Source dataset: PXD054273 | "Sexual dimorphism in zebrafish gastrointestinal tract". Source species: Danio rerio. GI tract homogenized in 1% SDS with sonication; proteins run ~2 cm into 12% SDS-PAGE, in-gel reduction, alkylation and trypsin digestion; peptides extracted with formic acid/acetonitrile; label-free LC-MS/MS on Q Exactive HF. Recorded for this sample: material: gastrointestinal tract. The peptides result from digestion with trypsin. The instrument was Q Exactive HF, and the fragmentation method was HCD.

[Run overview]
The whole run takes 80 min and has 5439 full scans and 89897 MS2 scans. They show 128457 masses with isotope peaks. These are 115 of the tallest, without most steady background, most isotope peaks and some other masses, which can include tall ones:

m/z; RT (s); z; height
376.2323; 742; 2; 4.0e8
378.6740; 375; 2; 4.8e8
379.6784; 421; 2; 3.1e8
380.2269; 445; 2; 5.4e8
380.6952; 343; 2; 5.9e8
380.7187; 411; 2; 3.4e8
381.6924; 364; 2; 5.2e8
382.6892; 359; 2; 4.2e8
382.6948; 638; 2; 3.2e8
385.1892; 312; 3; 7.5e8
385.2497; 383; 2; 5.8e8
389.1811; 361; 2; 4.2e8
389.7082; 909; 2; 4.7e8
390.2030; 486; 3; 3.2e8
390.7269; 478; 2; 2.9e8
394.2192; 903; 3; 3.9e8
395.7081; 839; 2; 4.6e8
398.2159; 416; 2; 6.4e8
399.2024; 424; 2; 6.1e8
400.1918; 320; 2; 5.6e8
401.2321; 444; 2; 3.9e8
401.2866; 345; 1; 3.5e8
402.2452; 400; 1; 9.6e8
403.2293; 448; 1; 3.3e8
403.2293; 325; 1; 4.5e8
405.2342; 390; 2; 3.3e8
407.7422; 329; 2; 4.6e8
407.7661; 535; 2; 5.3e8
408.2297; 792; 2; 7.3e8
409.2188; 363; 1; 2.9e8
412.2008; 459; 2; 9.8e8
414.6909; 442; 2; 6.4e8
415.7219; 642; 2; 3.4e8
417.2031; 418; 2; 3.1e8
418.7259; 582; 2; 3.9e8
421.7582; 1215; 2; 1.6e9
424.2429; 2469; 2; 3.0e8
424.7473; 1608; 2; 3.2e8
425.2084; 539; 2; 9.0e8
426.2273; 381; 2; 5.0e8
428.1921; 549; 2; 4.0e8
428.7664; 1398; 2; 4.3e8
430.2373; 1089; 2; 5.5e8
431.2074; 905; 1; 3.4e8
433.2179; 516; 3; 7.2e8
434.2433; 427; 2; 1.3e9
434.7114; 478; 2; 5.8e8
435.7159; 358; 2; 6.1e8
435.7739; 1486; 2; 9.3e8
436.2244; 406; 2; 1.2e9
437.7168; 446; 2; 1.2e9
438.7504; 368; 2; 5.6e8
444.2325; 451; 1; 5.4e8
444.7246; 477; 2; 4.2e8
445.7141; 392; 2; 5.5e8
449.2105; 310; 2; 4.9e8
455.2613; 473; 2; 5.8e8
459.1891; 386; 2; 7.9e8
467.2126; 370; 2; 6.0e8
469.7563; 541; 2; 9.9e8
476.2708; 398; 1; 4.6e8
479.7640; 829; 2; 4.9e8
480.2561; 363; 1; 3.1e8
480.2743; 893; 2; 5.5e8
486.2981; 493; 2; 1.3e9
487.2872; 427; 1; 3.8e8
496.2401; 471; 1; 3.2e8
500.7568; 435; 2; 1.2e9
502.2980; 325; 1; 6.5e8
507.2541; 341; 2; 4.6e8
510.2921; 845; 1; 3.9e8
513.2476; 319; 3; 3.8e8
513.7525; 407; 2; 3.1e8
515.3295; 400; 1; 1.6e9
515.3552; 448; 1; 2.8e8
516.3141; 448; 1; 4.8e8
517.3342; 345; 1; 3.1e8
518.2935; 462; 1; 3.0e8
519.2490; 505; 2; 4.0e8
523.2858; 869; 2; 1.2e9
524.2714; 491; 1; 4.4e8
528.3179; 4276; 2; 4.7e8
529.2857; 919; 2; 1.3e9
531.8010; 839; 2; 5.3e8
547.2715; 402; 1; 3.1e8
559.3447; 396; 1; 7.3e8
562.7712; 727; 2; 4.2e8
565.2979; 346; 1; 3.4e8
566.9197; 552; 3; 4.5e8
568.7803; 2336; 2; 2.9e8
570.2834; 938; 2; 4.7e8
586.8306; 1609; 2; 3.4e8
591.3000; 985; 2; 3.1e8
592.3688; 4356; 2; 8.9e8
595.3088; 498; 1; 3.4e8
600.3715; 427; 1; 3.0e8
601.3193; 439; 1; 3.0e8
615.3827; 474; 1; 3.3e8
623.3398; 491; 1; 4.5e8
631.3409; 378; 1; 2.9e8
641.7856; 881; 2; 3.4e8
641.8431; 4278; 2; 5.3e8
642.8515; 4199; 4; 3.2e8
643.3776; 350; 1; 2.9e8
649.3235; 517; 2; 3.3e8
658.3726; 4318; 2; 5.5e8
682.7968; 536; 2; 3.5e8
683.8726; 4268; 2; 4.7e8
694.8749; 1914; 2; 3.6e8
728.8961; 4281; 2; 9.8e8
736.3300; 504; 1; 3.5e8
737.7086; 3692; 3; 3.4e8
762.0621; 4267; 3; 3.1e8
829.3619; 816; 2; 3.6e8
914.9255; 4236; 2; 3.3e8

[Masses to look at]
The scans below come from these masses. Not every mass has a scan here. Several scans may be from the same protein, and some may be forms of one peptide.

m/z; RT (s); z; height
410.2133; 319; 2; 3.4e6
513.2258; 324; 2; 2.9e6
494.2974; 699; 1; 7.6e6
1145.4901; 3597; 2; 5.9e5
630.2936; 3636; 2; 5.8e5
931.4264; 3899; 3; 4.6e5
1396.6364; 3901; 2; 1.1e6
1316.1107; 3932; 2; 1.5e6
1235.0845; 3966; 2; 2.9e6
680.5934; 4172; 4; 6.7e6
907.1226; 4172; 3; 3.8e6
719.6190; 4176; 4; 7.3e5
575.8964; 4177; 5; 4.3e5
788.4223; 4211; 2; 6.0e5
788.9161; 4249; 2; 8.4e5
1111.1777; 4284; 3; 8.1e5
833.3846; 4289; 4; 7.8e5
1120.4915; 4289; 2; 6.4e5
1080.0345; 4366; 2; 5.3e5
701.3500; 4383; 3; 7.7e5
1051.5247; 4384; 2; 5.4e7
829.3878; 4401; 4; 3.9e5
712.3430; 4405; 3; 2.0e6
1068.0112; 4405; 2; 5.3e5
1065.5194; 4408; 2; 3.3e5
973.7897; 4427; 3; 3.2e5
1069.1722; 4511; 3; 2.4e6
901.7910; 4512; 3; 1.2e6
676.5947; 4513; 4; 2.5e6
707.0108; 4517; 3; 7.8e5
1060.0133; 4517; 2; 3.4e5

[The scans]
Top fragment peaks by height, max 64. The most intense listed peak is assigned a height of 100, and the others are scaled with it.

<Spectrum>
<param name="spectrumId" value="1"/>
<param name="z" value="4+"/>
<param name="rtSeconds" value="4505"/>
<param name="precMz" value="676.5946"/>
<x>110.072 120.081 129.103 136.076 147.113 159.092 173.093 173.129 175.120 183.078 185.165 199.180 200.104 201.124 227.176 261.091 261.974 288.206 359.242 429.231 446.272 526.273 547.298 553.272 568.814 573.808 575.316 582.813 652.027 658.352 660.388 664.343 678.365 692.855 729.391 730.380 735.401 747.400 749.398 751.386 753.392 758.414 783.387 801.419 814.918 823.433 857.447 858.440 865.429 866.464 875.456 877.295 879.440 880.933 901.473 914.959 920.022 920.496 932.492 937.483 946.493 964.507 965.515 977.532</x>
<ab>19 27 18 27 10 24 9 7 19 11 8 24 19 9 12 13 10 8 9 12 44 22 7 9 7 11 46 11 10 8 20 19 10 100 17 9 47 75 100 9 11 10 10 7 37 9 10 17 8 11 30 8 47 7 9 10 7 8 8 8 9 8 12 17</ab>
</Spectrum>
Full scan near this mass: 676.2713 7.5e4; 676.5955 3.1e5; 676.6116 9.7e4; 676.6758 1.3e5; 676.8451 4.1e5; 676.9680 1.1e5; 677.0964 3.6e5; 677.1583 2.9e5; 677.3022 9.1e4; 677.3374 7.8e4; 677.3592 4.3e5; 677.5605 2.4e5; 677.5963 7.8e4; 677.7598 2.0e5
Putative peptide: ISVHYNIHSLYGLMEAQATESALR (99%)
From: Lysosomal alpha-glucosidase isoform X1 (gaa2, A0A8M3AXU8)
Peaks accounted for: [(175.120, "y1 +R"), (288.206, "y2 +L"), (359.242, "y3 +A"), (446.272, "y4 +S"), (575.316, "y5 +E"), (747.400, "y7 +AT"), (875.456, "y8 +Q"), (946.493, "y9 +A"), (201.124, "b2 +IS"), (964.507, "b8"), (526.273, "b9++ +S"), (582.813, "b10++ +L"), (664.343, "b11++ +Y"), (692.855, "b12++ +G"), (749.398, "b13++ +L"), (814.918, "b14++ +M"), (879.440, "b15++ +E"), (914.959, "b16++ +A"), (658.352, "y6-H2O"), (729.391, "y7-H2O"), (730.380, "y7-NH3"), (857.447, "y8-H2O"), (858.440, "y8-NH3"), (429.231, "y8-H2O++"), (573.808, "b10-H2O++"), (173.129, "a2"), (173.093, "AT internal"), (200.104, "AQ internal"), (261.091, "ME internal"), (110.072, "imm H"), (136.076, "imm Y")]

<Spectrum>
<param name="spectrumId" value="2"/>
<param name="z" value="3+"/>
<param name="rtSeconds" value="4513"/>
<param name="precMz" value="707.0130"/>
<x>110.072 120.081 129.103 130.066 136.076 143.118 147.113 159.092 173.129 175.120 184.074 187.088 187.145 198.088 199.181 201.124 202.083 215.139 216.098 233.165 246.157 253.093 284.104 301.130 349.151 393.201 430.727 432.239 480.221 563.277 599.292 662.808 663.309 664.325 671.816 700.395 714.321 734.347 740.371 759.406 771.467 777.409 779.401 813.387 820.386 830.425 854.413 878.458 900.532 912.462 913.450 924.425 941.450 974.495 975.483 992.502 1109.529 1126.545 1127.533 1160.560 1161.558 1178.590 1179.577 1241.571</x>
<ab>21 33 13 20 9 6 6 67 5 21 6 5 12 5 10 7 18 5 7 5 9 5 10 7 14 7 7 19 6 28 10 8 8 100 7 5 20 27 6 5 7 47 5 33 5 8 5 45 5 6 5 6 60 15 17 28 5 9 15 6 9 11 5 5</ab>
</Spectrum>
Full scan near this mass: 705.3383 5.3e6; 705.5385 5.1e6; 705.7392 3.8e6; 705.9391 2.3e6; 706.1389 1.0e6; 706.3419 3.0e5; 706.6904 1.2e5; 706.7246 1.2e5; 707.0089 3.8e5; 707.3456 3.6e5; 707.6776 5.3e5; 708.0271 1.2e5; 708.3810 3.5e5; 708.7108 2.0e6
Putative peptide: SNFLHDVQWNTLTMWAR (99%)
From: Lysosomal alpha-glucosidase isoform X1 (gaa2, A0A8M3AXU8)
Peaks accounted for: [(175.120, "y1 +R"), (246.157, "y2 +A"), (432.239, "y3 +W"), (563.277, "y4 +M"), (664.325, "y5 +T"), (777.409, "y6 +L"), (878.458, "y7 +T"), (992.502, "y8 +N"), (1178.590, "y9 +W"), (202.083, "b2 +SN"), (349.151, "b3 +F"), (599.292, "b5 +LH"), (714.321, "b6 +D"), (813.387, "b7 +V"), (941.450, "b8 +Q"), (1127.533, "b9 +W"), (1241.571, "b10 +N"), (671.816, "b11++ +T"), (759.406, "y6-H2O"), (430.727, "y7-H2O++"), (974.495, "y8-H2O"), (975.483, "y8-NH3"), (1160.560, "y9-H2O"), (1161.558, "y9-NH3"), (820.386, "y13-H2O++"), (184.074, "b2-H2O"), (924.425, "b8-NH3"), (1109.529, "b9-H2O"), (662.808, "b11-H2O++"), (663.309, "b11-NH3++"), (913.450, "a8"), (187.145, "TL-CO internal"), (198.088, "NT-H2O internal"), (215.139, "TL internal"), (216.098, "NT internal"), (253.093, "HD internal"), (301.130, "WN internal"), (480.221, "HDVQ internal"), (110.072, "imm H"), (120.081, "imm F"), (159.092, "imm W")]

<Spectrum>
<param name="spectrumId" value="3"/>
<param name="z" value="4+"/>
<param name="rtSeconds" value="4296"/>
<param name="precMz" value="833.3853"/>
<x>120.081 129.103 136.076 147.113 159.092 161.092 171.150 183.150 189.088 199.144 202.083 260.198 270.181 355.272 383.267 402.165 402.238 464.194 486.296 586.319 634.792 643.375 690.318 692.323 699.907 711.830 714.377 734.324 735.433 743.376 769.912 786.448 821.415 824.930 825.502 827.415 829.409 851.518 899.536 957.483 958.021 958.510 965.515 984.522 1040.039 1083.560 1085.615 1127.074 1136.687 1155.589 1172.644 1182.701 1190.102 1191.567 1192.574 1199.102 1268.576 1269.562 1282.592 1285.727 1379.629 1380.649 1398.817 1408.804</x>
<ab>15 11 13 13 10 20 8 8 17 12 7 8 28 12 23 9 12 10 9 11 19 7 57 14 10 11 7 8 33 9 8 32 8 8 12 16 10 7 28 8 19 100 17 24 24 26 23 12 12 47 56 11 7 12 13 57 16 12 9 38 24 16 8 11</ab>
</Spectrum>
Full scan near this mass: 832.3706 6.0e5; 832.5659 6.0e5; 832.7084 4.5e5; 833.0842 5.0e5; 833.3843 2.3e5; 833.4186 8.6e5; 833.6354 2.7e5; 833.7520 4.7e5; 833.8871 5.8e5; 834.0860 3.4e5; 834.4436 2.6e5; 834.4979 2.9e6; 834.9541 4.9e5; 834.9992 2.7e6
Putative peptide: HDQHYVM[+15.9949]ILDPGISNSQPPGSYWPFDEGK (90%)
From: Lysosomal alpha-glucosidase isoform X1 (gaa2, A0A8M3AXU8)
Peaks accounted for: [(147.113, "y1 +K"), (692.323, "y6"), (1379.629, "y12"), (690.318, "y12++"), (464.194, "b7++"), (1268.576, "b10 +ILD"), (634.792, "b10++"), (711.830, "b12++ +PG"), (129.103, "y1-H2O"), (120.081, "imm F"), (136.076, "imm Y"), (159.092, "imm W")]

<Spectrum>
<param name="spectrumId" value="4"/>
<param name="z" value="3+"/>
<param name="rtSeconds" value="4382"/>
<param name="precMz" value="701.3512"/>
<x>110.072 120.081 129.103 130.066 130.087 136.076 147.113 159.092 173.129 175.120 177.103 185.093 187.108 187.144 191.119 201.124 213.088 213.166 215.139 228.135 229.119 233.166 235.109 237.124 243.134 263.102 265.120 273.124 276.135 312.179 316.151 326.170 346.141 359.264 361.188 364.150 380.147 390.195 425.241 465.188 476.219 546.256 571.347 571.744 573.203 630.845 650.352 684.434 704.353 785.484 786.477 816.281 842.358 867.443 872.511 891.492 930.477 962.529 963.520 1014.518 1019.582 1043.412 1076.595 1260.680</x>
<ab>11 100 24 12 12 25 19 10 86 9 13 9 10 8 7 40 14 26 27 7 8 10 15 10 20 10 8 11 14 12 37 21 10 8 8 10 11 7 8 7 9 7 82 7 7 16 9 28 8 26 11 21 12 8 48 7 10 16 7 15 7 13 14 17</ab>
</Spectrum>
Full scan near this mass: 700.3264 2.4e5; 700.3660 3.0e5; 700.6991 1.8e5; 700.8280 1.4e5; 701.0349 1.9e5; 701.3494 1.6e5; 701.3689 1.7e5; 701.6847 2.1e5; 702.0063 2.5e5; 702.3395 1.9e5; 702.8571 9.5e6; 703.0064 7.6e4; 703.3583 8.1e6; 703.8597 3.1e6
Putative peptide: SLDFTYDPSGFSTLPDLVK (99%)
From: Lysosomal alpha-glucosidase isoform X1 (gaa2, A0A8M3AXU8)
Peaks accounted for: [(147.113, "y1 +K"), (359.264, "y3 +LV"), (571.347, "y5 +PD"), (684.434, "y6 +L"), (785.484, "y7 +T"), (872.511, "y8 +S"), (1019.582, "y9 +F"), (1076.595, "y10 +G"), (1260.680, "y12 +PS"), (630.845, "y12++"), (201.124, "b2 +SL"), (316.151, "b3 +D"), (842.358, "b7"), (129.103, "y1-H2O"), (130.087, "y1-NH3"), (546.256, "b5-H2O"), (173.129, "a2"), (185.093, "PS internal"), (187.144, "TL-CO internal"), (213.088, "DP internal"), (215.139, "TL internal"), (229.119, "LD internal"), (235.109, "FS internal"), (237.124, "TY-CO internal"), (263.102, "DF internal"), (265.120, "TY internal"), (326.170, "LPD internal"), (346.141, "DFT-H2O internal"), (364.150, "DFT internal"), (380.147, "TYD internal"), (425.241, "PDLV internal"), (120.081, "imm F"), (136.076, "imm Y")]

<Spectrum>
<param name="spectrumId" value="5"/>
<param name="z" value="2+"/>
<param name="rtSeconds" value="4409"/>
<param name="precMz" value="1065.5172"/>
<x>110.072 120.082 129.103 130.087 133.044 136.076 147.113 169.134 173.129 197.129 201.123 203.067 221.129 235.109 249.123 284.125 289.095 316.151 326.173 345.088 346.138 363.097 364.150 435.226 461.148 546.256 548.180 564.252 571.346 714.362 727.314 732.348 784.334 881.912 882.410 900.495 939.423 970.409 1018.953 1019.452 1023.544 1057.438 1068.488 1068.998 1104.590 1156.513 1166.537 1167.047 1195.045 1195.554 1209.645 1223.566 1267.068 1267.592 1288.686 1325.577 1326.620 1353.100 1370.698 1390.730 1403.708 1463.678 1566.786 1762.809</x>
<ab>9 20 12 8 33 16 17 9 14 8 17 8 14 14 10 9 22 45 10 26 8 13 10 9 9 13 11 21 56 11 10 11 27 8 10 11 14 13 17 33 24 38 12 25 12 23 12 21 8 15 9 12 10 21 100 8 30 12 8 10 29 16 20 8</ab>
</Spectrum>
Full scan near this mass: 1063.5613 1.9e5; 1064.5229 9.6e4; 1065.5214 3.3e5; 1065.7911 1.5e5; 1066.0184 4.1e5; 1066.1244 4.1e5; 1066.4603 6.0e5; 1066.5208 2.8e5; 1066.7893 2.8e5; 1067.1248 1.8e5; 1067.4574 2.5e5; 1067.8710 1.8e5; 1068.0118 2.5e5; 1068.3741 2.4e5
Relative to scan 4, the neutral mass is about 27.99 Da heavier. Recurring here: scan 4's b2, b3, y1 and y5. Shifted by that mass: that scan's y8 to 900.495, y10 to 1104.590, y12 to 1288.686.
Putative peptide: SLDFTYDPSGFS[+27.9949]TLPDLVK (65%); SLDFTYDPSGFST[+27.9949]LPDLVK (20%)
From: Lysosomal alpha-glucosidase isoform X1 (gaa2, A0A8M3AXU8)
Peaks accounted for under the best match: [(147.113, "y1 +K"), (571.346, "y5"), (900.495, "y8 +S[+27.9949]TL"), (1104.590, "y10 +GF"), (1288.686, "y12 +PS"), (1403.708, "y13 +D"), (1566.786, "y14 +Y"), (201.123, "b2 +SL"), (316.151, "b3 +D"), (939.423, "b8"), (129.103, "y1-H2O"), (130.087, "y1-NH3"), (546.256, "b5-H2O"), (173.129, "a2"), (326.173, "LPD internal"), (346.138, "DFT-H2O internal"), (364.150, "DFT internal"), (120.082, "imm F"), (136.076, "imm Y")]

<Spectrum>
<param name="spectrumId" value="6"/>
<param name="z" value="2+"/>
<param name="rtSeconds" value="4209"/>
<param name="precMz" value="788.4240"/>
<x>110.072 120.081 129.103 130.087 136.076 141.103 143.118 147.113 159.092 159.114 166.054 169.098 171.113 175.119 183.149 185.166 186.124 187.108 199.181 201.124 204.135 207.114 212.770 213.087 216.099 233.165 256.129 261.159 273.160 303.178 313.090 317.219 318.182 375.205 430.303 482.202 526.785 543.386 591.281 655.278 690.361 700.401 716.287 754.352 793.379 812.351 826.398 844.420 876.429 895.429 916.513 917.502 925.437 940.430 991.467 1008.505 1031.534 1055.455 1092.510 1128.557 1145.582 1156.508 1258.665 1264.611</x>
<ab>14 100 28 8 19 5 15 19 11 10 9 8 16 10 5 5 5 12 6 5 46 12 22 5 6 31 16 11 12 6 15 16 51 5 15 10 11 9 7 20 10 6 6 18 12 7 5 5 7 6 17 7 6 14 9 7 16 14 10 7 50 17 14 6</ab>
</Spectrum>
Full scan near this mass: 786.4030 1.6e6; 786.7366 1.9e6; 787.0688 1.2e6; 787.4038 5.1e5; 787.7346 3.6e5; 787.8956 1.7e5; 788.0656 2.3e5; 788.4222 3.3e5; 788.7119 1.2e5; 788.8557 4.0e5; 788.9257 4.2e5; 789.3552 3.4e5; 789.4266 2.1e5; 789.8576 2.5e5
Putative peptide: GIFINDSNGDILIGK (99%)
From: Lysosomal alpha-glucosidase isoform X1 (gaa2, A0A8M3AXU8)
Peaks accounted for: [(147.113, "y1 +K"), (204.135, "y2 +G"), (317.219, "y3 +I"), (430.303, "y4 +L"), (543.386, "y5 +I"), (916.513, "y9"), (1031.534, "y10 +D"), (1145.582, "y11 +N"), (1258.665, "y12 +I"), (171.113, "b2 +GI"), (318.182, "b3 +F"), (129.103, "y1-H2O"), (130.087, "y1-NH3"), (186.124, "y2-H2O"), (187.108, "y2-NH3"), (1128.557, "y11-NH3"), (143.118, "a2"), (233.165, "IF-CO internal"), (261.159, "IF internal"), (375.205, "FIN internal"), (120.081, "imm F")]

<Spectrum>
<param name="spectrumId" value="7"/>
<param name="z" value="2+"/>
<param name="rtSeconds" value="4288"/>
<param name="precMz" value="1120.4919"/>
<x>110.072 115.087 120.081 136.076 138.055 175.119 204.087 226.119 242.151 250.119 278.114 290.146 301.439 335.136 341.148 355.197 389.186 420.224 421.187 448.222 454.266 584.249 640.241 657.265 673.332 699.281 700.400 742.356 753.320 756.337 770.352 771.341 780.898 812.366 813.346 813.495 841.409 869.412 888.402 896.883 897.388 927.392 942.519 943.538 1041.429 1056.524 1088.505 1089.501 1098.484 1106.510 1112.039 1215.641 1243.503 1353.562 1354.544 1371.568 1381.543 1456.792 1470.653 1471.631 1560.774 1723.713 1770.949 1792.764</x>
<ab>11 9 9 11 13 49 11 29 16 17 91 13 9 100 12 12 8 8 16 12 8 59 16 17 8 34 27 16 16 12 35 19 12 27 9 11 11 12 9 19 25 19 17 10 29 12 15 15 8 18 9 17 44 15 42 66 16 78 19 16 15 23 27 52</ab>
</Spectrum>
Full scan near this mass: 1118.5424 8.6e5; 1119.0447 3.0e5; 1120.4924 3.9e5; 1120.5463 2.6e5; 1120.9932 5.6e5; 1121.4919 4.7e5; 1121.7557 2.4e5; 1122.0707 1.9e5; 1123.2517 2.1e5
Putative peptide: NYGIPQD[-18.0106]VQW[+15.9949]NDIDYMDR (90%)
From: Lysosomal alpha-glucosidase isoform X1 (gaa2, A0A8M3AXU8)
Peaks accounted for: [(175.119, "y1 +R"), (290.146, "y2 +D"), (421.187, "y3 +M"), (584.249, "y4 +Y"), (699.281, "y5 +D"), (812.366, "y6 +I"), (927.392, "y7 +D"), (1041.429, "y8 +N"), (1243.503, "y9 +W[+15.9949]"), (1371.568, "y10 +Q"), (1470.653, "y11 +V"), (1792.764, "y14 +PQD[-18.0106]"), (896.883, "y14++"), (278.114, "b2 +NY"), (335.136, "b3 +G"), (448.222, "b4 +I"), (673.332, "b6 +PQ"), (770.352, "b7 +D[-18.0106]"), (869.412, "b8 +V"), (1353.562, "y10-H2O"), (1354.544, "y10-NH3"), (753.320, "b7-NH3"), (250.119, "a2"), (420.224, "a4"), (742.356, "a7"), (226.119, "PQ internal"), (136.076, "imm Y"), (897.388, "y14++ iso1")]

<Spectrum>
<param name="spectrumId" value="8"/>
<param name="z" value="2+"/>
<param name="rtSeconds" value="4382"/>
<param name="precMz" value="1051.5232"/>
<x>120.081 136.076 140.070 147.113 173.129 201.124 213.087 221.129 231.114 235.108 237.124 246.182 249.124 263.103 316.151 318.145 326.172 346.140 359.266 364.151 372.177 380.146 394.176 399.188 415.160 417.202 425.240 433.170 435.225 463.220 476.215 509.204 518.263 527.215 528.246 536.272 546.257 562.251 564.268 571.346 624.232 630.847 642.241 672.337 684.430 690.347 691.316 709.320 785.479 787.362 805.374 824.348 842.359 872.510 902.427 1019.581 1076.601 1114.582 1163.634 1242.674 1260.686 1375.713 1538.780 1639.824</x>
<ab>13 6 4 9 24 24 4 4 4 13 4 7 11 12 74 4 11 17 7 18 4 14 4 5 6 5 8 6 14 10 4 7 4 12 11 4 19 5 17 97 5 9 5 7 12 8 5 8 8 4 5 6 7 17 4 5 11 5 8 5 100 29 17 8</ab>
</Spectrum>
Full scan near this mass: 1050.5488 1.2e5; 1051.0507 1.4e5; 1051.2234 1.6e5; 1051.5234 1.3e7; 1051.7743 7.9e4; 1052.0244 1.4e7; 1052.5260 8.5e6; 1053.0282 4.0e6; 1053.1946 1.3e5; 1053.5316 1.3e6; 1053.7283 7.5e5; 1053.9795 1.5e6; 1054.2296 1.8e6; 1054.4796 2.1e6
Same neutral mass as scan 4, at another charge and at about the same time. The peaks in common include scan 4's y5, y6, y7, y8, y9, y10, y12 and y12++.
Putative peptide: SLDFTYDPSGFSTLPDLVK (99%)
From: Lysosomal alpha-glucosidase isoform X1 (gaa2, A0A8M3AXU8)
Peaks accounted for: [(147.113, "y1 +K"), (246.182, "y2 +V"), (359.266, "y3 +L"), (571.346, "y5 +PD"), (684.430, "y6 +L"), (785.479, "y7 +T"), (872.510, "y8 +S"), (1019.581, "y9 +F"), (1076.601, "y10 +G"), (1163.634, "y11 +S"), (1260.686, "y12 +P"), (630.847, "y12++"), (1375.713, "y13 +D"), (1538.780, "y14 +Y"), (1639.824, "y15 +T"), (201.124, "b2 +SL"), (316.151, "b3 +D"), (463.220, "b4 +F"), (564.268, "b5 +T"), (842.359, "b7 +YD"), (1242.674, "y12-H2O"), (546.257, "b5-H2O"), (709.320, "b6-H2O"), (824.348, "b7-H2O"), (173.129, "a2"), (435.225, "a4"), (536.272, "a5"), (213.087, "DP internal"), (221.129, "FT-CO internal"), (231.114, "FT-H2O internal"), (235.108, "FS internal"), (249.124, "FT internal"), (263.103, "DF internal"), (326.172, "LPD internal"), (346.140, "DFT-H2O internal"), (364.151, "DFT internal"), (380.146, "TYD internal"), (425.240, "PDLV internal"), (476.215, "PSGFS internal"), (527.215, "DFTY internal"), (120.081, "imm F"), (136.076, "imm Y")]

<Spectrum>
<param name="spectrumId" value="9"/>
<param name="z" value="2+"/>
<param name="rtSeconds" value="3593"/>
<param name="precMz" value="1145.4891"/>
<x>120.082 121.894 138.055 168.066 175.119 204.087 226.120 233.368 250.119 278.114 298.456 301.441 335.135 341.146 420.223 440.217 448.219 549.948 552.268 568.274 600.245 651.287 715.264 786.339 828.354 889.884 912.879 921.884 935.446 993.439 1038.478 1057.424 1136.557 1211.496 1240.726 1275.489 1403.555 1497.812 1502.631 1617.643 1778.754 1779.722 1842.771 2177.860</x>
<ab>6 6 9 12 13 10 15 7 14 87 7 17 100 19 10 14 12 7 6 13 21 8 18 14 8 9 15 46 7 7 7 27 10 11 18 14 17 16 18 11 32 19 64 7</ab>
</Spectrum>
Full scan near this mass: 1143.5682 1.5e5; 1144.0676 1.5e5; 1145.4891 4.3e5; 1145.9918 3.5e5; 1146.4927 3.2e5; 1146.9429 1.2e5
Against scan 7, this peptide measures about 49.99 Da heavier. Recurring here: that scan's b2, b3, b4 and y1. Shifted by that mass, divided by the ion's charge: scan 7's y14 to 1842.771, y14++ to 921.884.
Putative peptide: NYGIPQDVQW[+31.9898]NDIDYM[+15.9949]DR (90%)
From: Lysosomal alpha-glucosidase isoform X1 (gaa2, A0A8M3AXU8)
Peaks accounted for: [(175.119, "y1 +R"), (600.245, "y4 +YM[+15.9949]D"), (715.264, "y5 +D"), (828.354, "y6 +I"), (1057.424, "y8 +ND"), (1275.489, "y9 +W[+31.9898]"), (1403.555, "y10 +Q"), (1502.631, "y11 +V"), (1617.643, "y12 +D"), (1842.771, "y14 +PQ"), (921.884, "y14++"), (278.114, "b2 +NY"), (335.135, "b3 +G"), (448.219, "b4 +I"), (1211.496, "y9-CH4SO"), (1778.754, "y14-CH4SO"), (889.884, "y14-CH4SO++"), (912.879, "y14-H2O++"), (250.119, "a2"), (420.223, "a4"), (226.120, "PQ internal"), (341.146, "PQD internal"), (440.217, "PQDV internal"), (568.274, "PQDVQ internal"), (786.339, "PQDVQW[+31.9898] internal")]

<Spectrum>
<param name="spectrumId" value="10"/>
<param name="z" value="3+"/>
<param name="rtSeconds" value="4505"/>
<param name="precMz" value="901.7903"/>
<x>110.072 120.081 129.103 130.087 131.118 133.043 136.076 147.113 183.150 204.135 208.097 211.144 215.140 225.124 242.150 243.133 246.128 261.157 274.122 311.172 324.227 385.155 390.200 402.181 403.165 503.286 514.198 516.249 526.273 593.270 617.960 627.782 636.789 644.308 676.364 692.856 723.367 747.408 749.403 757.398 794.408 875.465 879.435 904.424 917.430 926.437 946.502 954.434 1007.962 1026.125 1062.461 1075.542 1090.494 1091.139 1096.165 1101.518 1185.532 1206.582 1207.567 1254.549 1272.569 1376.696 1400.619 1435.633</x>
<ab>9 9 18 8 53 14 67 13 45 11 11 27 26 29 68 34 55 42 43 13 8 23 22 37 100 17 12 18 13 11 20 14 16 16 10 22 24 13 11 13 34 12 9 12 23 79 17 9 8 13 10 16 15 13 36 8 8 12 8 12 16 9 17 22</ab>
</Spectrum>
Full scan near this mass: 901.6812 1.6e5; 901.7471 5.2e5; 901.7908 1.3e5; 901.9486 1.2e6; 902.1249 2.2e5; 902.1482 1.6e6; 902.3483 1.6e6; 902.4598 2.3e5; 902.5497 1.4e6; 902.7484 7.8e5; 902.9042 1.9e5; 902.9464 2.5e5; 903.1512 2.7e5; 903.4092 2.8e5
The same neutral mass as scan 1, at another charge and at about the same time. Shared peaks include scan 1's b9++, b12++, b13++, b15++, y7, y8 and y9.
Putative peptide: ISVHYNIHSLYGLMEAQATESALR (90%)
From: Lysosomal alpha-glucosidase isoform X1 (gaa2, A0A8M3AXU8)
Peaks accounted for: [(676.364, "y6"), (747.408, "y7 +A"), (875.465, "y8 +Q"), (946.502, "y9 +A"), (1075.542, "y10 +E"), (1206.582, "y11 +M"), (1376.696, "y13 +GL"), (526.273, "b9++"), (692.856, "b12++ +LYG"), (749.403, "b13++ +L"), (879.435, "b15++ +ME"), (110.072, "imm H"), (136.076, "imm Y")]

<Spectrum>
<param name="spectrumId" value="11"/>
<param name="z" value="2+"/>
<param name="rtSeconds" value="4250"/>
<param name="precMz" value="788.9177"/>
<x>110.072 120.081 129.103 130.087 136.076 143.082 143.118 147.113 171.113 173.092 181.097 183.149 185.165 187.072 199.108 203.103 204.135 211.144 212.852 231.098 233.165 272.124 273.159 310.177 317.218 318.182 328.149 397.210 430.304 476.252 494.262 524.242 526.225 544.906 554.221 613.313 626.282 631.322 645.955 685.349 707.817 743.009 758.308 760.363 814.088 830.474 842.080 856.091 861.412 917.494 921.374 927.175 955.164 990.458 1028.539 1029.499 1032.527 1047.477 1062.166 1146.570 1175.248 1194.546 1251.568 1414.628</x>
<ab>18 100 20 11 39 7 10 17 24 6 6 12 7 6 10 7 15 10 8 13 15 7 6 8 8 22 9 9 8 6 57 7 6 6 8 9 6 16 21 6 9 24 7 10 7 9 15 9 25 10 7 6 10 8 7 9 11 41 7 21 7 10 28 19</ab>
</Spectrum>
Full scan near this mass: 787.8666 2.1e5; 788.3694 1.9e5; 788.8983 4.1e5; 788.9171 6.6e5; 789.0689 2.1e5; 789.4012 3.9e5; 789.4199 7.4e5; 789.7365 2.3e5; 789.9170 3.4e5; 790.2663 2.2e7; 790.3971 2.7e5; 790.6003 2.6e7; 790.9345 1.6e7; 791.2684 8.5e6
Against scan 6, the neutral mass is about 0.99 Da heavier. Shared peaks include scan 6's b2, b3, y1, y2, y3 and y4. Shifted by that mass: that scan's y9 to 917.494, y10 to 1032.527, y11 to 1146.570.
Putative peptide: GIFINDSN[+0.9840]GDILIGK (90%)
From: Lysosomal alpha-glucosidase isoform X1 (gaa2, A0A8M3AXU8)
Peaks accounted for: [(147.113, "y1 +K"), (204.135, "y2 +G"), (317.218, "y3 +I"), (430.304, "y4 +L"), (917.494, "y9"), (1032.527, "y10 +D"), (1146.570, "y11 +N"), (171.113, "b2 +GI"), (318.182, "b3 +F"), (129.103, "y1-H2O"), (130.087, "y1-NH3"), (143.118, "a2"), (120.081, "imm F")]

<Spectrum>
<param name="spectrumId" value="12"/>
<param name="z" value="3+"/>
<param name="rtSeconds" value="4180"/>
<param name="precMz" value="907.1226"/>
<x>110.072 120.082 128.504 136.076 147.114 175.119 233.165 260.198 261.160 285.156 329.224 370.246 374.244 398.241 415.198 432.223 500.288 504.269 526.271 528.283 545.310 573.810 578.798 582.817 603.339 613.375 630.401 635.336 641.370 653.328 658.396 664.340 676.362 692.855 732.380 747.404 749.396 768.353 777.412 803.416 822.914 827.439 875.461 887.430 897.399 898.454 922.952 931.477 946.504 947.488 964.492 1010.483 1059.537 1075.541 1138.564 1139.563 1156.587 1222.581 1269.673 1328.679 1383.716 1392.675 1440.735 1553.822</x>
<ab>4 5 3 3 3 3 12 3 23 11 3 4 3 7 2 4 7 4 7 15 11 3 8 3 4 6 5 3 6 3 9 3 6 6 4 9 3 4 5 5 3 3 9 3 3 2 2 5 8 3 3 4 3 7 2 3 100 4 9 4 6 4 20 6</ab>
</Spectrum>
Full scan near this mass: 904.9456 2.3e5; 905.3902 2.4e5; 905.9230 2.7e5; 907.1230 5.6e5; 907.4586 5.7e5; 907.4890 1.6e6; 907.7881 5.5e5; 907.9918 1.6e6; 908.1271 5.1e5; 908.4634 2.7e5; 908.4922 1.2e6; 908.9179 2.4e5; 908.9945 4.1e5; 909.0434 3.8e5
Compared with scan 1, this peptide measures about 16.00 Da heavier. The peaks in common include scan 1's b10++, b11++, b12++, b13++, y1, y7, y8 and y9. Moved by the same mass, divided by the ion's charge: scan 1's b14++ to 822.914, b15++ to 887.430, b16++ to 922.952.
Putative peptide: ISVHYNIHSLYGLM[+15.9949]EAQATESALR (99%)
From: Lysosomal alpha-glucosidase isoform X1 (gaa2, A0A8M3AXU8)
Peaks accounted for: [(175.119, "y1 +R"), (676.362, "y6"), (747.404, "y7 +A"), (875.461, "y8 +Q"), (946.504, "y9 +A"), (1075.541, "y10 +E"), (1222.581, "y11 +M[+15.9949]"), (1392.675, "y13 +GL"), (827.439, "b7"), (964.492, "b8 +H"), (526.271, "b9++ +S"), (582.817, "b10++ +L"), (664.340, "b11++ +Y"), (692.855, "b12++ +G"), (749.396, "b13++ +L"), (822.914, "b14++ +M[+15.9949]"), (887.430, "b15++ +E"), (922.952, "b16++ +A"), (1328.679, "y13-CH4SO"), (947.488, "b8-NH3"), (573.810, "b10-H2O++"), (110.072, "imm H"), (136.076, "imm Y")]

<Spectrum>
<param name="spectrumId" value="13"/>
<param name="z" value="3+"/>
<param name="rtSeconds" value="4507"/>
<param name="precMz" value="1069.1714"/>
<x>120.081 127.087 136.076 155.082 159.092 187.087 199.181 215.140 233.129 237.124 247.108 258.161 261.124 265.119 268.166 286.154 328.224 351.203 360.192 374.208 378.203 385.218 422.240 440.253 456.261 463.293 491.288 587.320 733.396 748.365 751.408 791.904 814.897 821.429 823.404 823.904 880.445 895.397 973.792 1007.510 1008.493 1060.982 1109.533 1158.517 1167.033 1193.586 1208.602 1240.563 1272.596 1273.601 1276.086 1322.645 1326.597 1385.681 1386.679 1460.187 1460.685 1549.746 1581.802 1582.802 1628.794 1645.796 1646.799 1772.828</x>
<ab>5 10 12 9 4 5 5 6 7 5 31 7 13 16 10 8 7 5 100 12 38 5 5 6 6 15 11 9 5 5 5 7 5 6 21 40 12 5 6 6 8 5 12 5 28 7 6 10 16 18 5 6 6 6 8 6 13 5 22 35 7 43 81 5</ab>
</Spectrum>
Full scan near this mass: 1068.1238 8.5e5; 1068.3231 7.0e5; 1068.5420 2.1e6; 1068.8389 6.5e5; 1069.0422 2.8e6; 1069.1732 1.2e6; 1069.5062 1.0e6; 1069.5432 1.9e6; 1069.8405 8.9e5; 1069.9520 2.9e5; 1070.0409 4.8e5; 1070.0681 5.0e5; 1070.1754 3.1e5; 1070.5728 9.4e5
Putative peptide: VWPGLTAFPDFSNPDTHEWWYQNLQR selected as M+1 (90%)
From: Lysosomal alpha-glucosidase isoform X1 (gaa2, A0A8M3AXU8)
Peaks accounted for: [(821.429, "y6"), (1007.510, "y7 +W"), (1193.586, "y8 +W"), (1322.645, "y9 +E"), (1772.828, "y13"), (1060.982, "y16++ +FSN"), (1167.033, "y18++ +PD"), (1240.563, "y19++ +F"), (1276.086, "y20++ +A"), (1326.597, "y21++ +T"), (1460.187, "y24++ +PGL"), (973.792, "y24+++"), (286.154, "b2 +VW"), (1158.517, "y18-NH3++"), (258.161, "a2"), (120.081, "imm F"), (136.076, "imm Y"), (159.092, "imm W"), (1460.685, "y24++ iso1")]

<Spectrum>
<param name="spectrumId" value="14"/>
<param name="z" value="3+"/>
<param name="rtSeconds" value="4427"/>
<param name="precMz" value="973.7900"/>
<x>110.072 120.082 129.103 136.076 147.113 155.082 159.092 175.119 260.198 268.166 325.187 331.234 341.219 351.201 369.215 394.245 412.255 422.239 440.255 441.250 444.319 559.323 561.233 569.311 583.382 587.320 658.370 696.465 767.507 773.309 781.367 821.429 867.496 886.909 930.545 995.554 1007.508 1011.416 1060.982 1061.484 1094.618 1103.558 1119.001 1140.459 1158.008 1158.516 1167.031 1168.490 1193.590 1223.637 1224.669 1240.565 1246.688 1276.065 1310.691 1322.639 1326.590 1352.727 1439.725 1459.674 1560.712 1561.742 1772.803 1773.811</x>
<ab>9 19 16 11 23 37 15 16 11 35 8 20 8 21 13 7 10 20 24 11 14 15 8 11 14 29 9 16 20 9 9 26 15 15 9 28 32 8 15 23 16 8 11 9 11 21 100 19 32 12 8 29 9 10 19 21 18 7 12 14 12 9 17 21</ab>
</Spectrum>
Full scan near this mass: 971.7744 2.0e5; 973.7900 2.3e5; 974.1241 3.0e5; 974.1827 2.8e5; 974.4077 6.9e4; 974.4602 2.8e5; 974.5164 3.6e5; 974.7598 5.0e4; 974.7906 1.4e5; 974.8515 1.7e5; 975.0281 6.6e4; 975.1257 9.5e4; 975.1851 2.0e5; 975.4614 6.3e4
Putative peptide: PGLTAFPDFSNPDTHEWWYQNLQR (99%)
From: Lysosomal alpha-glucosidase isoform X1 (gaa2, A0A8M3AXU8)
Peaks accounted for: [(175.119, "y1 +R"), (658.370, "y5"), (821.429, "y6 +Y"), (1007.508, "y7 +W"), (1193.590, "y8 +W"), (1322.639, "y9 +E"), (1459.674, "y10 +H"), (1560.712, "y11 +T"), (1772.803, "y13 +PD"), (886.909, "y13++"), (1060.982, "y16++ +FSN"), (1167.031, "y18++ +PD"), (1240.565, "y19++ +F"), (1276.065, "y20++ +A"), (1326.590, "y21++ +T"), (155.082, "b2 +PG"), (268.166, "b3 +L"), (369.215, "b4 +T"), (440.255, "b5 +A"), (587.320, "b6 +F"), (1158.008, "y18-H2O++"), (1158.516, "y18-NH3++"), (351.201, "b4-H2O"), (422.239, "b5-H2O"), (569.311, "b6-H2O"), (341.219, "a4"), (412.255, "a5"), (559.323, "a6"), (561.233, "PDFSN internal"), (110.072, "imm H"), (120.082, "imm F"), (136.076, "imm Y"), (159.092, "imm W"), (1061.484, "y16++ iso1"), (1773.811, "y13 iso1")]

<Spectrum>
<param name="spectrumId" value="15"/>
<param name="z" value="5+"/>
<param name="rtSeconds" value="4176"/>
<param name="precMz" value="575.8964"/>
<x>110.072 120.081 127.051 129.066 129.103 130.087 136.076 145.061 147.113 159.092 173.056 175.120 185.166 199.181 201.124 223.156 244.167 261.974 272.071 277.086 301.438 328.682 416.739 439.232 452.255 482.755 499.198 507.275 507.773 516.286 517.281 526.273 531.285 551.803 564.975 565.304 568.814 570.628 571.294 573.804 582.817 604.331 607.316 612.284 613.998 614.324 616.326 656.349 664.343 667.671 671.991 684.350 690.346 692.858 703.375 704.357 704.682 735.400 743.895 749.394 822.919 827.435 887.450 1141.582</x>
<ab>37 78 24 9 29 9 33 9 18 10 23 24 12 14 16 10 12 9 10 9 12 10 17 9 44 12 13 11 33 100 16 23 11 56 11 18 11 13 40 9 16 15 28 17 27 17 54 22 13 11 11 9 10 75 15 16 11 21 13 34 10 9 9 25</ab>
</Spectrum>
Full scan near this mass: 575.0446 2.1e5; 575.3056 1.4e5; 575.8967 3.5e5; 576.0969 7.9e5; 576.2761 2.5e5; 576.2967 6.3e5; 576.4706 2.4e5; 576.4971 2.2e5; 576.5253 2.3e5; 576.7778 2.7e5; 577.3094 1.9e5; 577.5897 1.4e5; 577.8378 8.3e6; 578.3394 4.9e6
Compared with scan 12, the neutral mass is about 156.10 Da heavier. Shared peaks include scan 12's b9++, b10++, b11++, b12++, b13++, b14++, b15++ and y1.
Putative peptide: ISVHYNIHSLYGLM[+15.9949]EAQATESALRR (99%)
From: Lysosomal alpha-glucosidase isoform X1 (gaa2, A0A8M3AXU8)
Peaks accounted for: [(175.120, "y1 +R"), (416.739, "y7++"), (452.255, "y8++ +A"), (516.286, "y9++ +Q"), (551.803, "y10++ +A"), (616.326, "y11++ +E"), (571.294, "y15+++"), (201.124, "b2 +IS"), (827.435, "b7"), (482.755, "b8++ +H"), (526.273, "b9++ +S"), (582.817, "b10++ +L"), (664.343, "b11++ +Y"), (692.858, "b12++ +G"), (749.394, "b13++ +L"), (822.919, "b14++ +M[+15.9949]"), (887.450, "b15++ +E"), (507.275, "y9-H2O++"), (507.773, "y9-NH3++"), (607.316, "y11-H2O++"), (573.804, "b10-H2O++"), (684.350, "b12-NH3++"), (277.086, "M[+15.9949]E internal"), (110.072, "imm H"), (136.076, "imm Y")]

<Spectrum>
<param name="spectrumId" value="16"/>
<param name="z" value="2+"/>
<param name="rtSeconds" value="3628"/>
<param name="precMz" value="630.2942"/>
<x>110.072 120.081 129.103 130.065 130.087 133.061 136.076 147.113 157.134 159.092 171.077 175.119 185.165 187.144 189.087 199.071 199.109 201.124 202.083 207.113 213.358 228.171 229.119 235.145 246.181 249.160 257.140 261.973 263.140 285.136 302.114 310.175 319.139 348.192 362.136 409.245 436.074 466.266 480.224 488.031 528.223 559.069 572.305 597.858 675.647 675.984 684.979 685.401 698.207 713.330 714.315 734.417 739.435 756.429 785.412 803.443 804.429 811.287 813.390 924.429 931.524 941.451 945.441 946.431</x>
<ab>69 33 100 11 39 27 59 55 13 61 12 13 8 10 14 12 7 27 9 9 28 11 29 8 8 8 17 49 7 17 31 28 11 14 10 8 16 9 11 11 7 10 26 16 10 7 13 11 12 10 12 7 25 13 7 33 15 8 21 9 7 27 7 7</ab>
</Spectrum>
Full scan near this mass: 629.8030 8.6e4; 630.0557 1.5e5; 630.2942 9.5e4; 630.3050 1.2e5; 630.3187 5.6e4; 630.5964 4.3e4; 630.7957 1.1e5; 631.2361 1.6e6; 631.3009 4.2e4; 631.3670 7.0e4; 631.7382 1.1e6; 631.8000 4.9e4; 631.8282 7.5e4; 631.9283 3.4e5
Against scan 2, this peptide measures about 859.44 Da lighter. Recurring here: scan 2's b2, b6, b7 and b8. Moved by the same mass: that scan's y8 to 133.061 (y1 here), y9 to 319.139 (y2 here).
Putative peptide: SNFLHDVQWN (65%)
From: Lysosomal alpha-glucosidase isoform X1 (gaa2, A0A8M3AXU8), if the peptide is right
Peaks accounted for: [(133.061, "y1 +N"), (319.139, "y2 +W"), (202.083, "b2 +SN"), (714.315, "b6"), (813.390, "b7 +V"), (941.451, "b8 +Q"), (302.114, "y2-NH3"), (924.429, "b8-NH3"), (480.224, "HDVQ internal"), (110.072, "imm H"), (120.081, "imm F"), (159.092, "imm W")]

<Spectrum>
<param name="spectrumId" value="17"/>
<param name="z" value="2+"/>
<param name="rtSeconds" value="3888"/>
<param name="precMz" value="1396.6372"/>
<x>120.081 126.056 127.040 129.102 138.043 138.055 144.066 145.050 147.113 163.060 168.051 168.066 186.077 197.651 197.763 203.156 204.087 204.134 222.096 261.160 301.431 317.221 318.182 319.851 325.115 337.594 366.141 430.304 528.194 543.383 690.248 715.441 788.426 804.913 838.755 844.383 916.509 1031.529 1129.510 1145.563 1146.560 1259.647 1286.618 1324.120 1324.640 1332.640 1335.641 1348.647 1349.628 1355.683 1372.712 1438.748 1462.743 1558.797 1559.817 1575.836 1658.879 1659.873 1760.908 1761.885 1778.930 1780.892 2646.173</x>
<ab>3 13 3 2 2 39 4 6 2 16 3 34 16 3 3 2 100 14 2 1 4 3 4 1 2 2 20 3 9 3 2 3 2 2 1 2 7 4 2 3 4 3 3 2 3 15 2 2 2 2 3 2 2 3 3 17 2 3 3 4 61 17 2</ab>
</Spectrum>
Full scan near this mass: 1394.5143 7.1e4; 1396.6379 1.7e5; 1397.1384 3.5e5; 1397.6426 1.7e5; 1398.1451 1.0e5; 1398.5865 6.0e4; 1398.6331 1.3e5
Putative peptide: GIFIN[+1216.4229]DSNGDILIGK (90%)
From: Lysosomal alpha-glucosidase isoform X1 (gaa2, A0A8M3AXU8)
Peaks accounted for: [(147.113, "y1 +K"), (204.134, "y2 +G"), (317.221, "y3 +I"), (430.304, "y4 +L"), (543.383, "y5 +I"), (715.441, "y7 +GD"), (916.509, "y9 +SN"), (1031.529, "y10 +D"), (1145.563, "y11 +N"), (318.182, "b3 +GIF"), (1146.560, "b11"), (1259.647, "b12 +L"), (1372.712, "b13 +I"), (129.102, "y1-H2O"), (844.383, "b8-NH3"), (1129.510, "b11-NH3"), (1355.683, "b13-NH3"), (138.055, "HexNAc fragment"), (144.066, "HexNAc fragment"), (168.066, "HexNAc-2H2O"), (186.077, "HexNAc-H2O"), (204.087, "HexNAc"), (366.141, "HexHexNAc"), (528.194, "Hex2HexNAc"), (788.426, "Y0++"), (1575.836, "Y0"), (1778.930, "Y1"), (261.160, "IF internal"), (120.081, "imm F")]

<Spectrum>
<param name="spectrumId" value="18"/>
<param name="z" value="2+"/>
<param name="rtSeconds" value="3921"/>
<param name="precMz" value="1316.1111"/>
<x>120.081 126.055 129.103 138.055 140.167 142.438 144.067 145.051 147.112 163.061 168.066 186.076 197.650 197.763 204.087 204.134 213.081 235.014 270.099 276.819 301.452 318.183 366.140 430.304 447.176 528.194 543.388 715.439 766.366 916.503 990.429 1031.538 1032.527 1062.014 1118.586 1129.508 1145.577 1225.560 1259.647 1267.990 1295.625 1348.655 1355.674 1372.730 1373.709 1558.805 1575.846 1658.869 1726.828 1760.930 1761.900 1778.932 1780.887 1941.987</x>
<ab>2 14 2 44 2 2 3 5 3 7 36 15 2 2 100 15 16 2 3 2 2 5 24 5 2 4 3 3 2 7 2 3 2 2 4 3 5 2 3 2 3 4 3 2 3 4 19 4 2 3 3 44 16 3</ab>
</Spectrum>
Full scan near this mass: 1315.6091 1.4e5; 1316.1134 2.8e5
Putative peptide: GIFIN[+1054.3700]DSNGDILIGK selected as M+1 (90%)
From: Lysosomal alpha-glucosidase isoform X1 (gaa2, A0A8M3AXU8)
Peaks accounted for: [(147.112, "y1 +K"), (204.134, "y2 +G"), (430.304, "y4 +LI"), (543.388, "y5 +I"), (715.439, "y7 +GD"), (916.503, "y9 +SN"), (1031.538, "y10 +D"), (1145.577, "y11 +N"), (318.183, "b3 +GIF"), (1259.647, "b12"), (1372.730, "b13 +I"), (129.103, "y1-H2O"), (1129.508, "b11-NH3"), (1355.674, "b13-NH3"), (138.055, "HexNAc fragment"), (144.067, "HexNAc fragment"), (168.066, "HexNAc-2H2O"), (186.076, "HexNAc-H2O"), (204.087, "HexNAc"), (366.140, "HexHexNAc"), (528.194, "Hex2HexNAc"), (1575.846, "Y0"), (1778.932, "Y1"), (120.081, "imm F")]

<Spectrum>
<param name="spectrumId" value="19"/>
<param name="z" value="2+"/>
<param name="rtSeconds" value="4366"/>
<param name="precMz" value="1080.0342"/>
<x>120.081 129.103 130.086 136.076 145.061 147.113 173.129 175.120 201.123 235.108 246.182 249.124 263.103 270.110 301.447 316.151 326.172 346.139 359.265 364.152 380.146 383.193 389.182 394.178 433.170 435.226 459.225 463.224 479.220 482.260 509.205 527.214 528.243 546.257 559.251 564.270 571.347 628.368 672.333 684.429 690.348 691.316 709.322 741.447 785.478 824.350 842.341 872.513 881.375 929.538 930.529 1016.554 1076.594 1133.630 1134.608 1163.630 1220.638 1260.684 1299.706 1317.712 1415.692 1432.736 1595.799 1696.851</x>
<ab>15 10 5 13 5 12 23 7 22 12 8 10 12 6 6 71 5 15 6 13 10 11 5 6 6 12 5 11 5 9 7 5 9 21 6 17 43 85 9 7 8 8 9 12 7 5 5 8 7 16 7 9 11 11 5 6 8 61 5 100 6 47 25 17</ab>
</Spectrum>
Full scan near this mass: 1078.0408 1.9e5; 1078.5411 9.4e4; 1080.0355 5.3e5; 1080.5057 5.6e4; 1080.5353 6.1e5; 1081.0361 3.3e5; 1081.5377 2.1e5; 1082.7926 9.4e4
Putative peptide: SLDFTYD[+57.0215]PSGFSTLPDLVK (20%); SLDFTYDPSGFSTLPD[+57.0215]LVK (20%)
From: Lysosomal alpha-glucosidase isoform X1 (gaa2, A0A8M3AXU8), if the peptide is right
Peaks accounted for under the best match: [(147.113, "y1 +K"), (246.182, "y2 +V"), (359.265, "y3 +L"), (571.347, "y5 +PD"), (684.429, "y6 +L"), (785.478, "y7 +T"), (872.513, "y8 +S"), (1076.594, "y10 +GF"), (1163.630, "y11 +S"), (1260.684, "y12 +P"), (1432.736, "y13 +D[+57.0215]"), (1595.799, "y14 +Y"), (1696.851, "y15 +T"), (201.123, "b2 +SL"), (316.151, "b3 +D"), (463.224, "b4 +F"), (564.270, "b5 +T"), (129.103, "y1-H2O"), (130.086, "y1-NH3"), (1415.692, "y13-NH3"), (546.257, "b5-H2O"), (709.322, "b6-H2O"), (881.375, "b7-H2O"), (173.129, "a2"), (435.226, "a4"), (145.061, "SG internal"), (235.108, "FS internal"), (249.124, "FT internal"), (263.103, "DF internal"), (270.110, "D[+57.0215]P internal"), (326.172, "LPD internal"), (346.139, "DFT-H2O internal"), (364.152, "DFT internal"), (389.182, "PSGF internal"), (433.170, "YD[+57.0215]P internal"), (527.214, "DFTY internal"), (120.081, "imm F"), (136.076, "imm Y")]

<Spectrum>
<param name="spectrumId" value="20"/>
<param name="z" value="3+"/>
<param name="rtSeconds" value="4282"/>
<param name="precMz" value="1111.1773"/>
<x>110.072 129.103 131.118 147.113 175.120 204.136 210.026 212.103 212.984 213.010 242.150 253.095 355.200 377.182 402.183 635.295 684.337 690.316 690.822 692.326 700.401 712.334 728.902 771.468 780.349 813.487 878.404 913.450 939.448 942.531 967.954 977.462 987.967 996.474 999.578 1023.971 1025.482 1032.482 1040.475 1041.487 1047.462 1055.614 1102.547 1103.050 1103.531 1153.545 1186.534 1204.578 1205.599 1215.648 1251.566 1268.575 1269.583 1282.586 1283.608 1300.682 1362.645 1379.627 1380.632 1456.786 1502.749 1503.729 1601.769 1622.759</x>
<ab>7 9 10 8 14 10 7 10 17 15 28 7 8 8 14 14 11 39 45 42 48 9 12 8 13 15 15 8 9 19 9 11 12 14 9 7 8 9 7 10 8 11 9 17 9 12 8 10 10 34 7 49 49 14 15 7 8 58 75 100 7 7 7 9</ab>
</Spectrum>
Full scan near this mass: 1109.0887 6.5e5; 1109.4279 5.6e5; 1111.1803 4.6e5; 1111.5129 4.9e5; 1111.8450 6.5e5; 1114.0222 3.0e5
Putative peptide: HDQHYVM[+15.9949]ILDPGISNSQPPGSYWPFDEGK selected as M+1 (70%); HDQHYVM[+15.9949]ILDPGISN[+0.9840]SQPPGSYWPFDEGK (15%)
From: Lysosomal alpha-glucosidase isoform X1 (gaa2, A0A8M3AXU8)
Peaks accounted for under the best match: [(147.113, "y1 +K"), (204.136, "y2 +G"), (692.326, "y6"), (878.404, "y7 +W"), (1041.487, "y8 +Y"), (1282.586, "y11 +PGS"), (1379.627, "y12 +P"), (690.316, "y12++"), (253.095, "b2 +HD"), (780.349, "b6"), (1040.475, "b8 +M[+15.9949]I"), (1153.545, "b9 +L"), (1268.575, "b10 +D"), (1622.759, "b14"), (129.103, "y1-H2O"), (1204.578, "b10-CH4SO"), (1251.566, "b10-NH3"), (967.954, "b17-NH3++"), (355.200, "PGIS internal"), (110.072, "imm H"), (690.822, "y12++ iso1"), (1269.583, "b10 iso1"), (1380.632, "y12 iso1")]

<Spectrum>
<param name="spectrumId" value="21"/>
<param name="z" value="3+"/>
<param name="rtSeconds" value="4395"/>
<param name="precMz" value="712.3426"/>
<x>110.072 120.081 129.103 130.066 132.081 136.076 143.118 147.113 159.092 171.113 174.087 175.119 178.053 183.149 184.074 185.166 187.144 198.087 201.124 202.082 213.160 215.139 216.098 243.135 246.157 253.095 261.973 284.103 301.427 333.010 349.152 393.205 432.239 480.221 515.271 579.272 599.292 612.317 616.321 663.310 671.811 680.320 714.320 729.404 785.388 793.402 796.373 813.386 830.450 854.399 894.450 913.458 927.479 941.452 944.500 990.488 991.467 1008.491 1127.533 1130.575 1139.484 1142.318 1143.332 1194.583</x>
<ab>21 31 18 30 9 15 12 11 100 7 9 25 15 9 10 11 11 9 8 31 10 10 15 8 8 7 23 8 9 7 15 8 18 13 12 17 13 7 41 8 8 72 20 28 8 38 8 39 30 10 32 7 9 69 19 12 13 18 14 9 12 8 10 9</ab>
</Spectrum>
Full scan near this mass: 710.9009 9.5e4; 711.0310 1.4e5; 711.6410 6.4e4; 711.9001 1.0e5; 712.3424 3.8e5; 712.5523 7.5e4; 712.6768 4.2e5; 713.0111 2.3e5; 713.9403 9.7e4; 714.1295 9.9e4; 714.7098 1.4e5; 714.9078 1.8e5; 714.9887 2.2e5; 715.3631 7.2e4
Relative to scan 2, this peptide measures about 15.99 Da heavier. Recurring here: scan 2's b6, b7, b8, b9, b11++, y1, y2 and y3. Shifted by that mass: scan 2's y4 to 579.272, y5 to 680.320, y6 to 793.402, y7 to 894.450, y8 to 1008.491.
Putative peptide: SNFLHDVQWNTLTM[+15.9949]WAR (99%)
From: Lysosomal alpha-glucosidase isoform X1 (gaa2, A0A8M3AXU8)
Peaks accounted for: [(175.119, "y1 +R"), (246.157, "y2 +A"), (432.239, "y3 +W"), (579.272, "y4 +M[+15.9949]"), (680.320, "y5 +T"), (793.402, "y6 +L"), (894.450, "y7 +T"), (1008.491, "y8 +N"), (1194.583, "y9 +W"), (202.082, "b2 +SN"), (349.152, "b3 +F"), (599.292, "b5 +LH"), (714.320, "b6 +D"), (813.386, "b7 +V"), (941.452, "b8 +Q"), (1127.533, "b9 +W"), (671.811, "b11++ +NT"), (515.271, "y4-CH4SO"), (616.321, "y5-CH4SO"), (729.404, "y6-CH4SO"), (830.450, "y7-CH4SO"), (944.500, "y8-CH4SO"), (990.488, "y8-H2O"), (991.467, "y8-NH3"), (1130.575, "y9-CH4SO"), (184.074, "b2-H2O"), (796.373, "b7-NH3"), (663.310, "b11-NH3++"), (174.087, "a2"), (913.458, "a8"), (187.144, "TL-CO internal"), (198.087, "NT-H2O internal"), (215.139, "TL internal"), (216.098, "NT internal"), (253.095, "HD internal"), (480.221, "HDVQ internal"), (110.072, "imm H"), (120.081, "imm F"), (159.092, "imm W")]

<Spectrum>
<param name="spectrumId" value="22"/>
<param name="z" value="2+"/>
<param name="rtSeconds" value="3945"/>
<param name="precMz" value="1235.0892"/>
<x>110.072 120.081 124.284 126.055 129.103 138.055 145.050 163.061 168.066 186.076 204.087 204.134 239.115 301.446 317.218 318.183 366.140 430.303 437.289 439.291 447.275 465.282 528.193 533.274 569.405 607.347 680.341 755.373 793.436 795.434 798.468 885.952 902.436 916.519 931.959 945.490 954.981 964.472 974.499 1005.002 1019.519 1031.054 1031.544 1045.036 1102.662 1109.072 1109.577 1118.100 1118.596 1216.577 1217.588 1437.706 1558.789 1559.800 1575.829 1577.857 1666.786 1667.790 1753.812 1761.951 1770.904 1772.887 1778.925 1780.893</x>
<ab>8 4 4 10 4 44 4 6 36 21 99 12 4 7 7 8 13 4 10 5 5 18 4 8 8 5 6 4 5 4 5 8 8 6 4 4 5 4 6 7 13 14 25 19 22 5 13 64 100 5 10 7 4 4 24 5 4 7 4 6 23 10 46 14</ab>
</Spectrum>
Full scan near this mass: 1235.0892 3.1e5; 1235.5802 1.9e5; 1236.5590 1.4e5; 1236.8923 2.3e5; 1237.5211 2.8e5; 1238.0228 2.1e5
Putative peptide: GIFIN[+892.3172]DSNGDILIGK selected as M+1 (90%)
From: Lysosomal alpha-glucosidase isoform X1 (gaa2, A0A8M3AXU8)
Peaks accounted for: [(204.134, "y2 +GK"), (317.218, "y3 +I"), (430.303, "y4 +L"), (916.519, "y9"), (1031.544, "y10 +D"), (318.183, "b3 +GIF"), (129.103, "y1-H2O"), (138.055, "HexNAc fragment"), (168.066, "HexNAc-2H2O"), (186.076, "HexNAc-H2O"), (204.087, "HexNAc"), (366.140, "HexHexNAc"), (528.193, "Hex2HexNAc"), (1575.829, "Y0"), (1778.925, "Y1"), (120.081, "imm F")]

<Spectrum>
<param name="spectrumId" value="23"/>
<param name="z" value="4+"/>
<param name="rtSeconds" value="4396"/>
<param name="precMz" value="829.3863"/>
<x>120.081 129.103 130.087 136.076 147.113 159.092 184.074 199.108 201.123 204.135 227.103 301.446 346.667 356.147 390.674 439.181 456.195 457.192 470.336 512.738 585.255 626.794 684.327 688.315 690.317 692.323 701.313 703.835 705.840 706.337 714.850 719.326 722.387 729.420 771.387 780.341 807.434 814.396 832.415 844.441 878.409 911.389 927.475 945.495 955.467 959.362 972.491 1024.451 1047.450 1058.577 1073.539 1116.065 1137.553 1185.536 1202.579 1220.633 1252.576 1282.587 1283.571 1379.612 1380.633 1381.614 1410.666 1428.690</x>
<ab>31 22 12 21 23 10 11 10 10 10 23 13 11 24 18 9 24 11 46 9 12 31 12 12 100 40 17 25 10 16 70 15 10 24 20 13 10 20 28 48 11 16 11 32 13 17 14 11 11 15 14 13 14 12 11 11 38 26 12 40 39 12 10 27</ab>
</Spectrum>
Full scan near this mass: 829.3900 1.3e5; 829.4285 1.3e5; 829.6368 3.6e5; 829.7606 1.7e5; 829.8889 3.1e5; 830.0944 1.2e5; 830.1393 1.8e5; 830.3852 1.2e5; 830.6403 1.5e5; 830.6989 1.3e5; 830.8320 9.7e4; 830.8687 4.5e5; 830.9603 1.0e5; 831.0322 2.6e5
Relative to scan 3, this peptide measures about 16.00 Da lighter. Shared peaks include scan 3's y1, y6, y12 and y12++. Moved by the same mass, divided by the ion's charge: that scan's b7++ to 456.195, b10 to 1252.576, b10++ to 626.794, b12++ to 703.835.
Putative peptide: HDQHYVMILDPGISNSQPPGSYWPFDEGK (90%)
From: Lysosomal alpha-glucosidase isoform X1 (gaa2, A0A8M3AXU8)
Peaks accounted for: [(147.113, "y1 +K"), (204.135, "y2 +G"), (692.323, "y6"), (346.667, "y6++"), (878.409, "y7 +W"), (1185.536, "y10 +GSY"), (1282.587, "y11 +P"), (1379.612, "y12 +P"), (690.317, "y12++"), (1202.579, "y22++"), (780.341, "b6"), (390.674, "b6++"), (911.389, "b7 +M"), (456.195, "b7++"), (1024.451, "b8 +I"), (512.738, "b8++"), (1137.553, "b9 +L"), (1252.576, "b10 +D"), (626.794, "b10++"), (703.835, "b12++ +PG"), (129.103, "y1-H2O"), (130.087, "y1-NH3"), (201.123, "IS internal"), (688.315, "PPGSYW internal"), (120.081, "imm F"), (136.076, "imm Y"), (159.092, "imm W")]
Probable second peptide in the scan: EELSM[+15.9949]LILLPEETQDGSDPLLK/3 at m/z 829.43, with y4 470.336, b6 719.326, y7 729.420, b7 832.415, y8 844.441, b8 945.495, b9 1058.577, y13 1428.690

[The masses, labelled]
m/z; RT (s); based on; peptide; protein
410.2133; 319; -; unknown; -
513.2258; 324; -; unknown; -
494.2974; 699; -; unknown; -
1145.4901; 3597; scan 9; NYGIPQDVQW[+31.9898]NDIDYM[+15.9949]DR; gaa2
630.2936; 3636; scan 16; SNFLHDVQWN (uncertain); gaa2, if the peptide is right
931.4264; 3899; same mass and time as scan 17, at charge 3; GIFIN[+1216.4229]DSNGDILIGK; gaa2
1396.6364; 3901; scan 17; GIFIN[+1216.4229]DSNGDILIGK; gaa2
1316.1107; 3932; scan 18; GIFIN[+1054.3700]DSNGDILIGK selected as M+1; gaa2
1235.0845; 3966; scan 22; GIFIN[+892.3172]DSNGDILIGK selected as M+1; gaa2
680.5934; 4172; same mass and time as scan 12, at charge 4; ISVHYNIHSLYGLM[+15.9949]EAQATESALR; gaa2
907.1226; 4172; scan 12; ISVHYNIHSLYGLM[+15.9949]EAQATESALR; gaa2
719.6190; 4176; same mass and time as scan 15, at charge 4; ISVHYNIHSLYGLM[+15.9949]EAQATESALRR; gaa2
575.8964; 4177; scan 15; ISVHYNIHSLYGLM[+15.9949]EAQATESALRR; gaa2
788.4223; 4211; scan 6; GIFINDSNGDILIGK; gaa2
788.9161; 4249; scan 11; GIFINDSN[+0.9840]GDILIGK; gaa2
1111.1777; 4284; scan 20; HDQHYVM[+15.9949]ILDPGISNSQPPGSYWPFDEGK selected as M+1 (uncertain); gaa2
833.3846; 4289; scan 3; HDQHYVM[+15.9949]ILDPGISNSQPPGSYWPFDEGK; gaa2
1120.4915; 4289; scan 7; NYGIPQD[-18.0106]VQW[+15.9949]NDIDYMDR; gaa2
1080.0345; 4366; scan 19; SLDFTYD[+57.0215]PSGFSTLPDLVK (only a guess); gaa2, if the peptide is right
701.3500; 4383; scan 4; SLDFTYDPSGFSTLPDLVK; gaa2
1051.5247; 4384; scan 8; SLDFTYDPSGFSTLPDLVK; gaa2
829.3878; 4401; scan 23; HDQHYVMILDPGISNSQPPGSYWPFDEGK; gaa2
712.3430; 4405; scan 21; SNFLHDVQWNTLTM[+15.9949]WAR; gaa2
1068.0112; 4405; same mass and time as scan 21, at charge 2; SNFLHDVQWNTLTM[+15.9949]WAR; gaa2
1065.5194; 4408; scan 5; SLDFTYDPSGFS[+27.9949]TLPDLVK (site uncertain); gaa2
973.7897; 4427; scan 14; PGLTAFPDFSNPDTHEWWYQNLQR; gaa2
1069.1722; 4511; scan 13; VWPGLTAFPDFSNPDTHEWWYQNLQR selected as M+1; gaa2
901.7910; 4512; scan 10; ISVHYNIHSLYGLMEAQATESALR; gaa2
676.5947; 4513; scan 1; ISVHYNIHSLYGLMEAQATESALR; gaa2
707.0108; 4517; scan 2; SNFLHDVQWNTLTMWAR; gaa2
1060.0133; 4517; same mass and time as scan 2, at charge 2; SNFLHDVQWNTLTMWAR; gaa2

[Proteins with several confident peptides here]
- Scans 1, 2, 3, 4, 5, 6, 7, 8, 9, 10, 11, 12, 13, 14, 15, 17, 18, 20, 21, 22 and 23: 9 peptides of Lysosomal alpha-glucosidase isoform X1 (gaa2, A0A8M3AXU8). These scans cover residues 297-313, 425-461, 466-494, 497-537 and 597-621 of its 966 residues. Scans 16 and 19 may belong here too.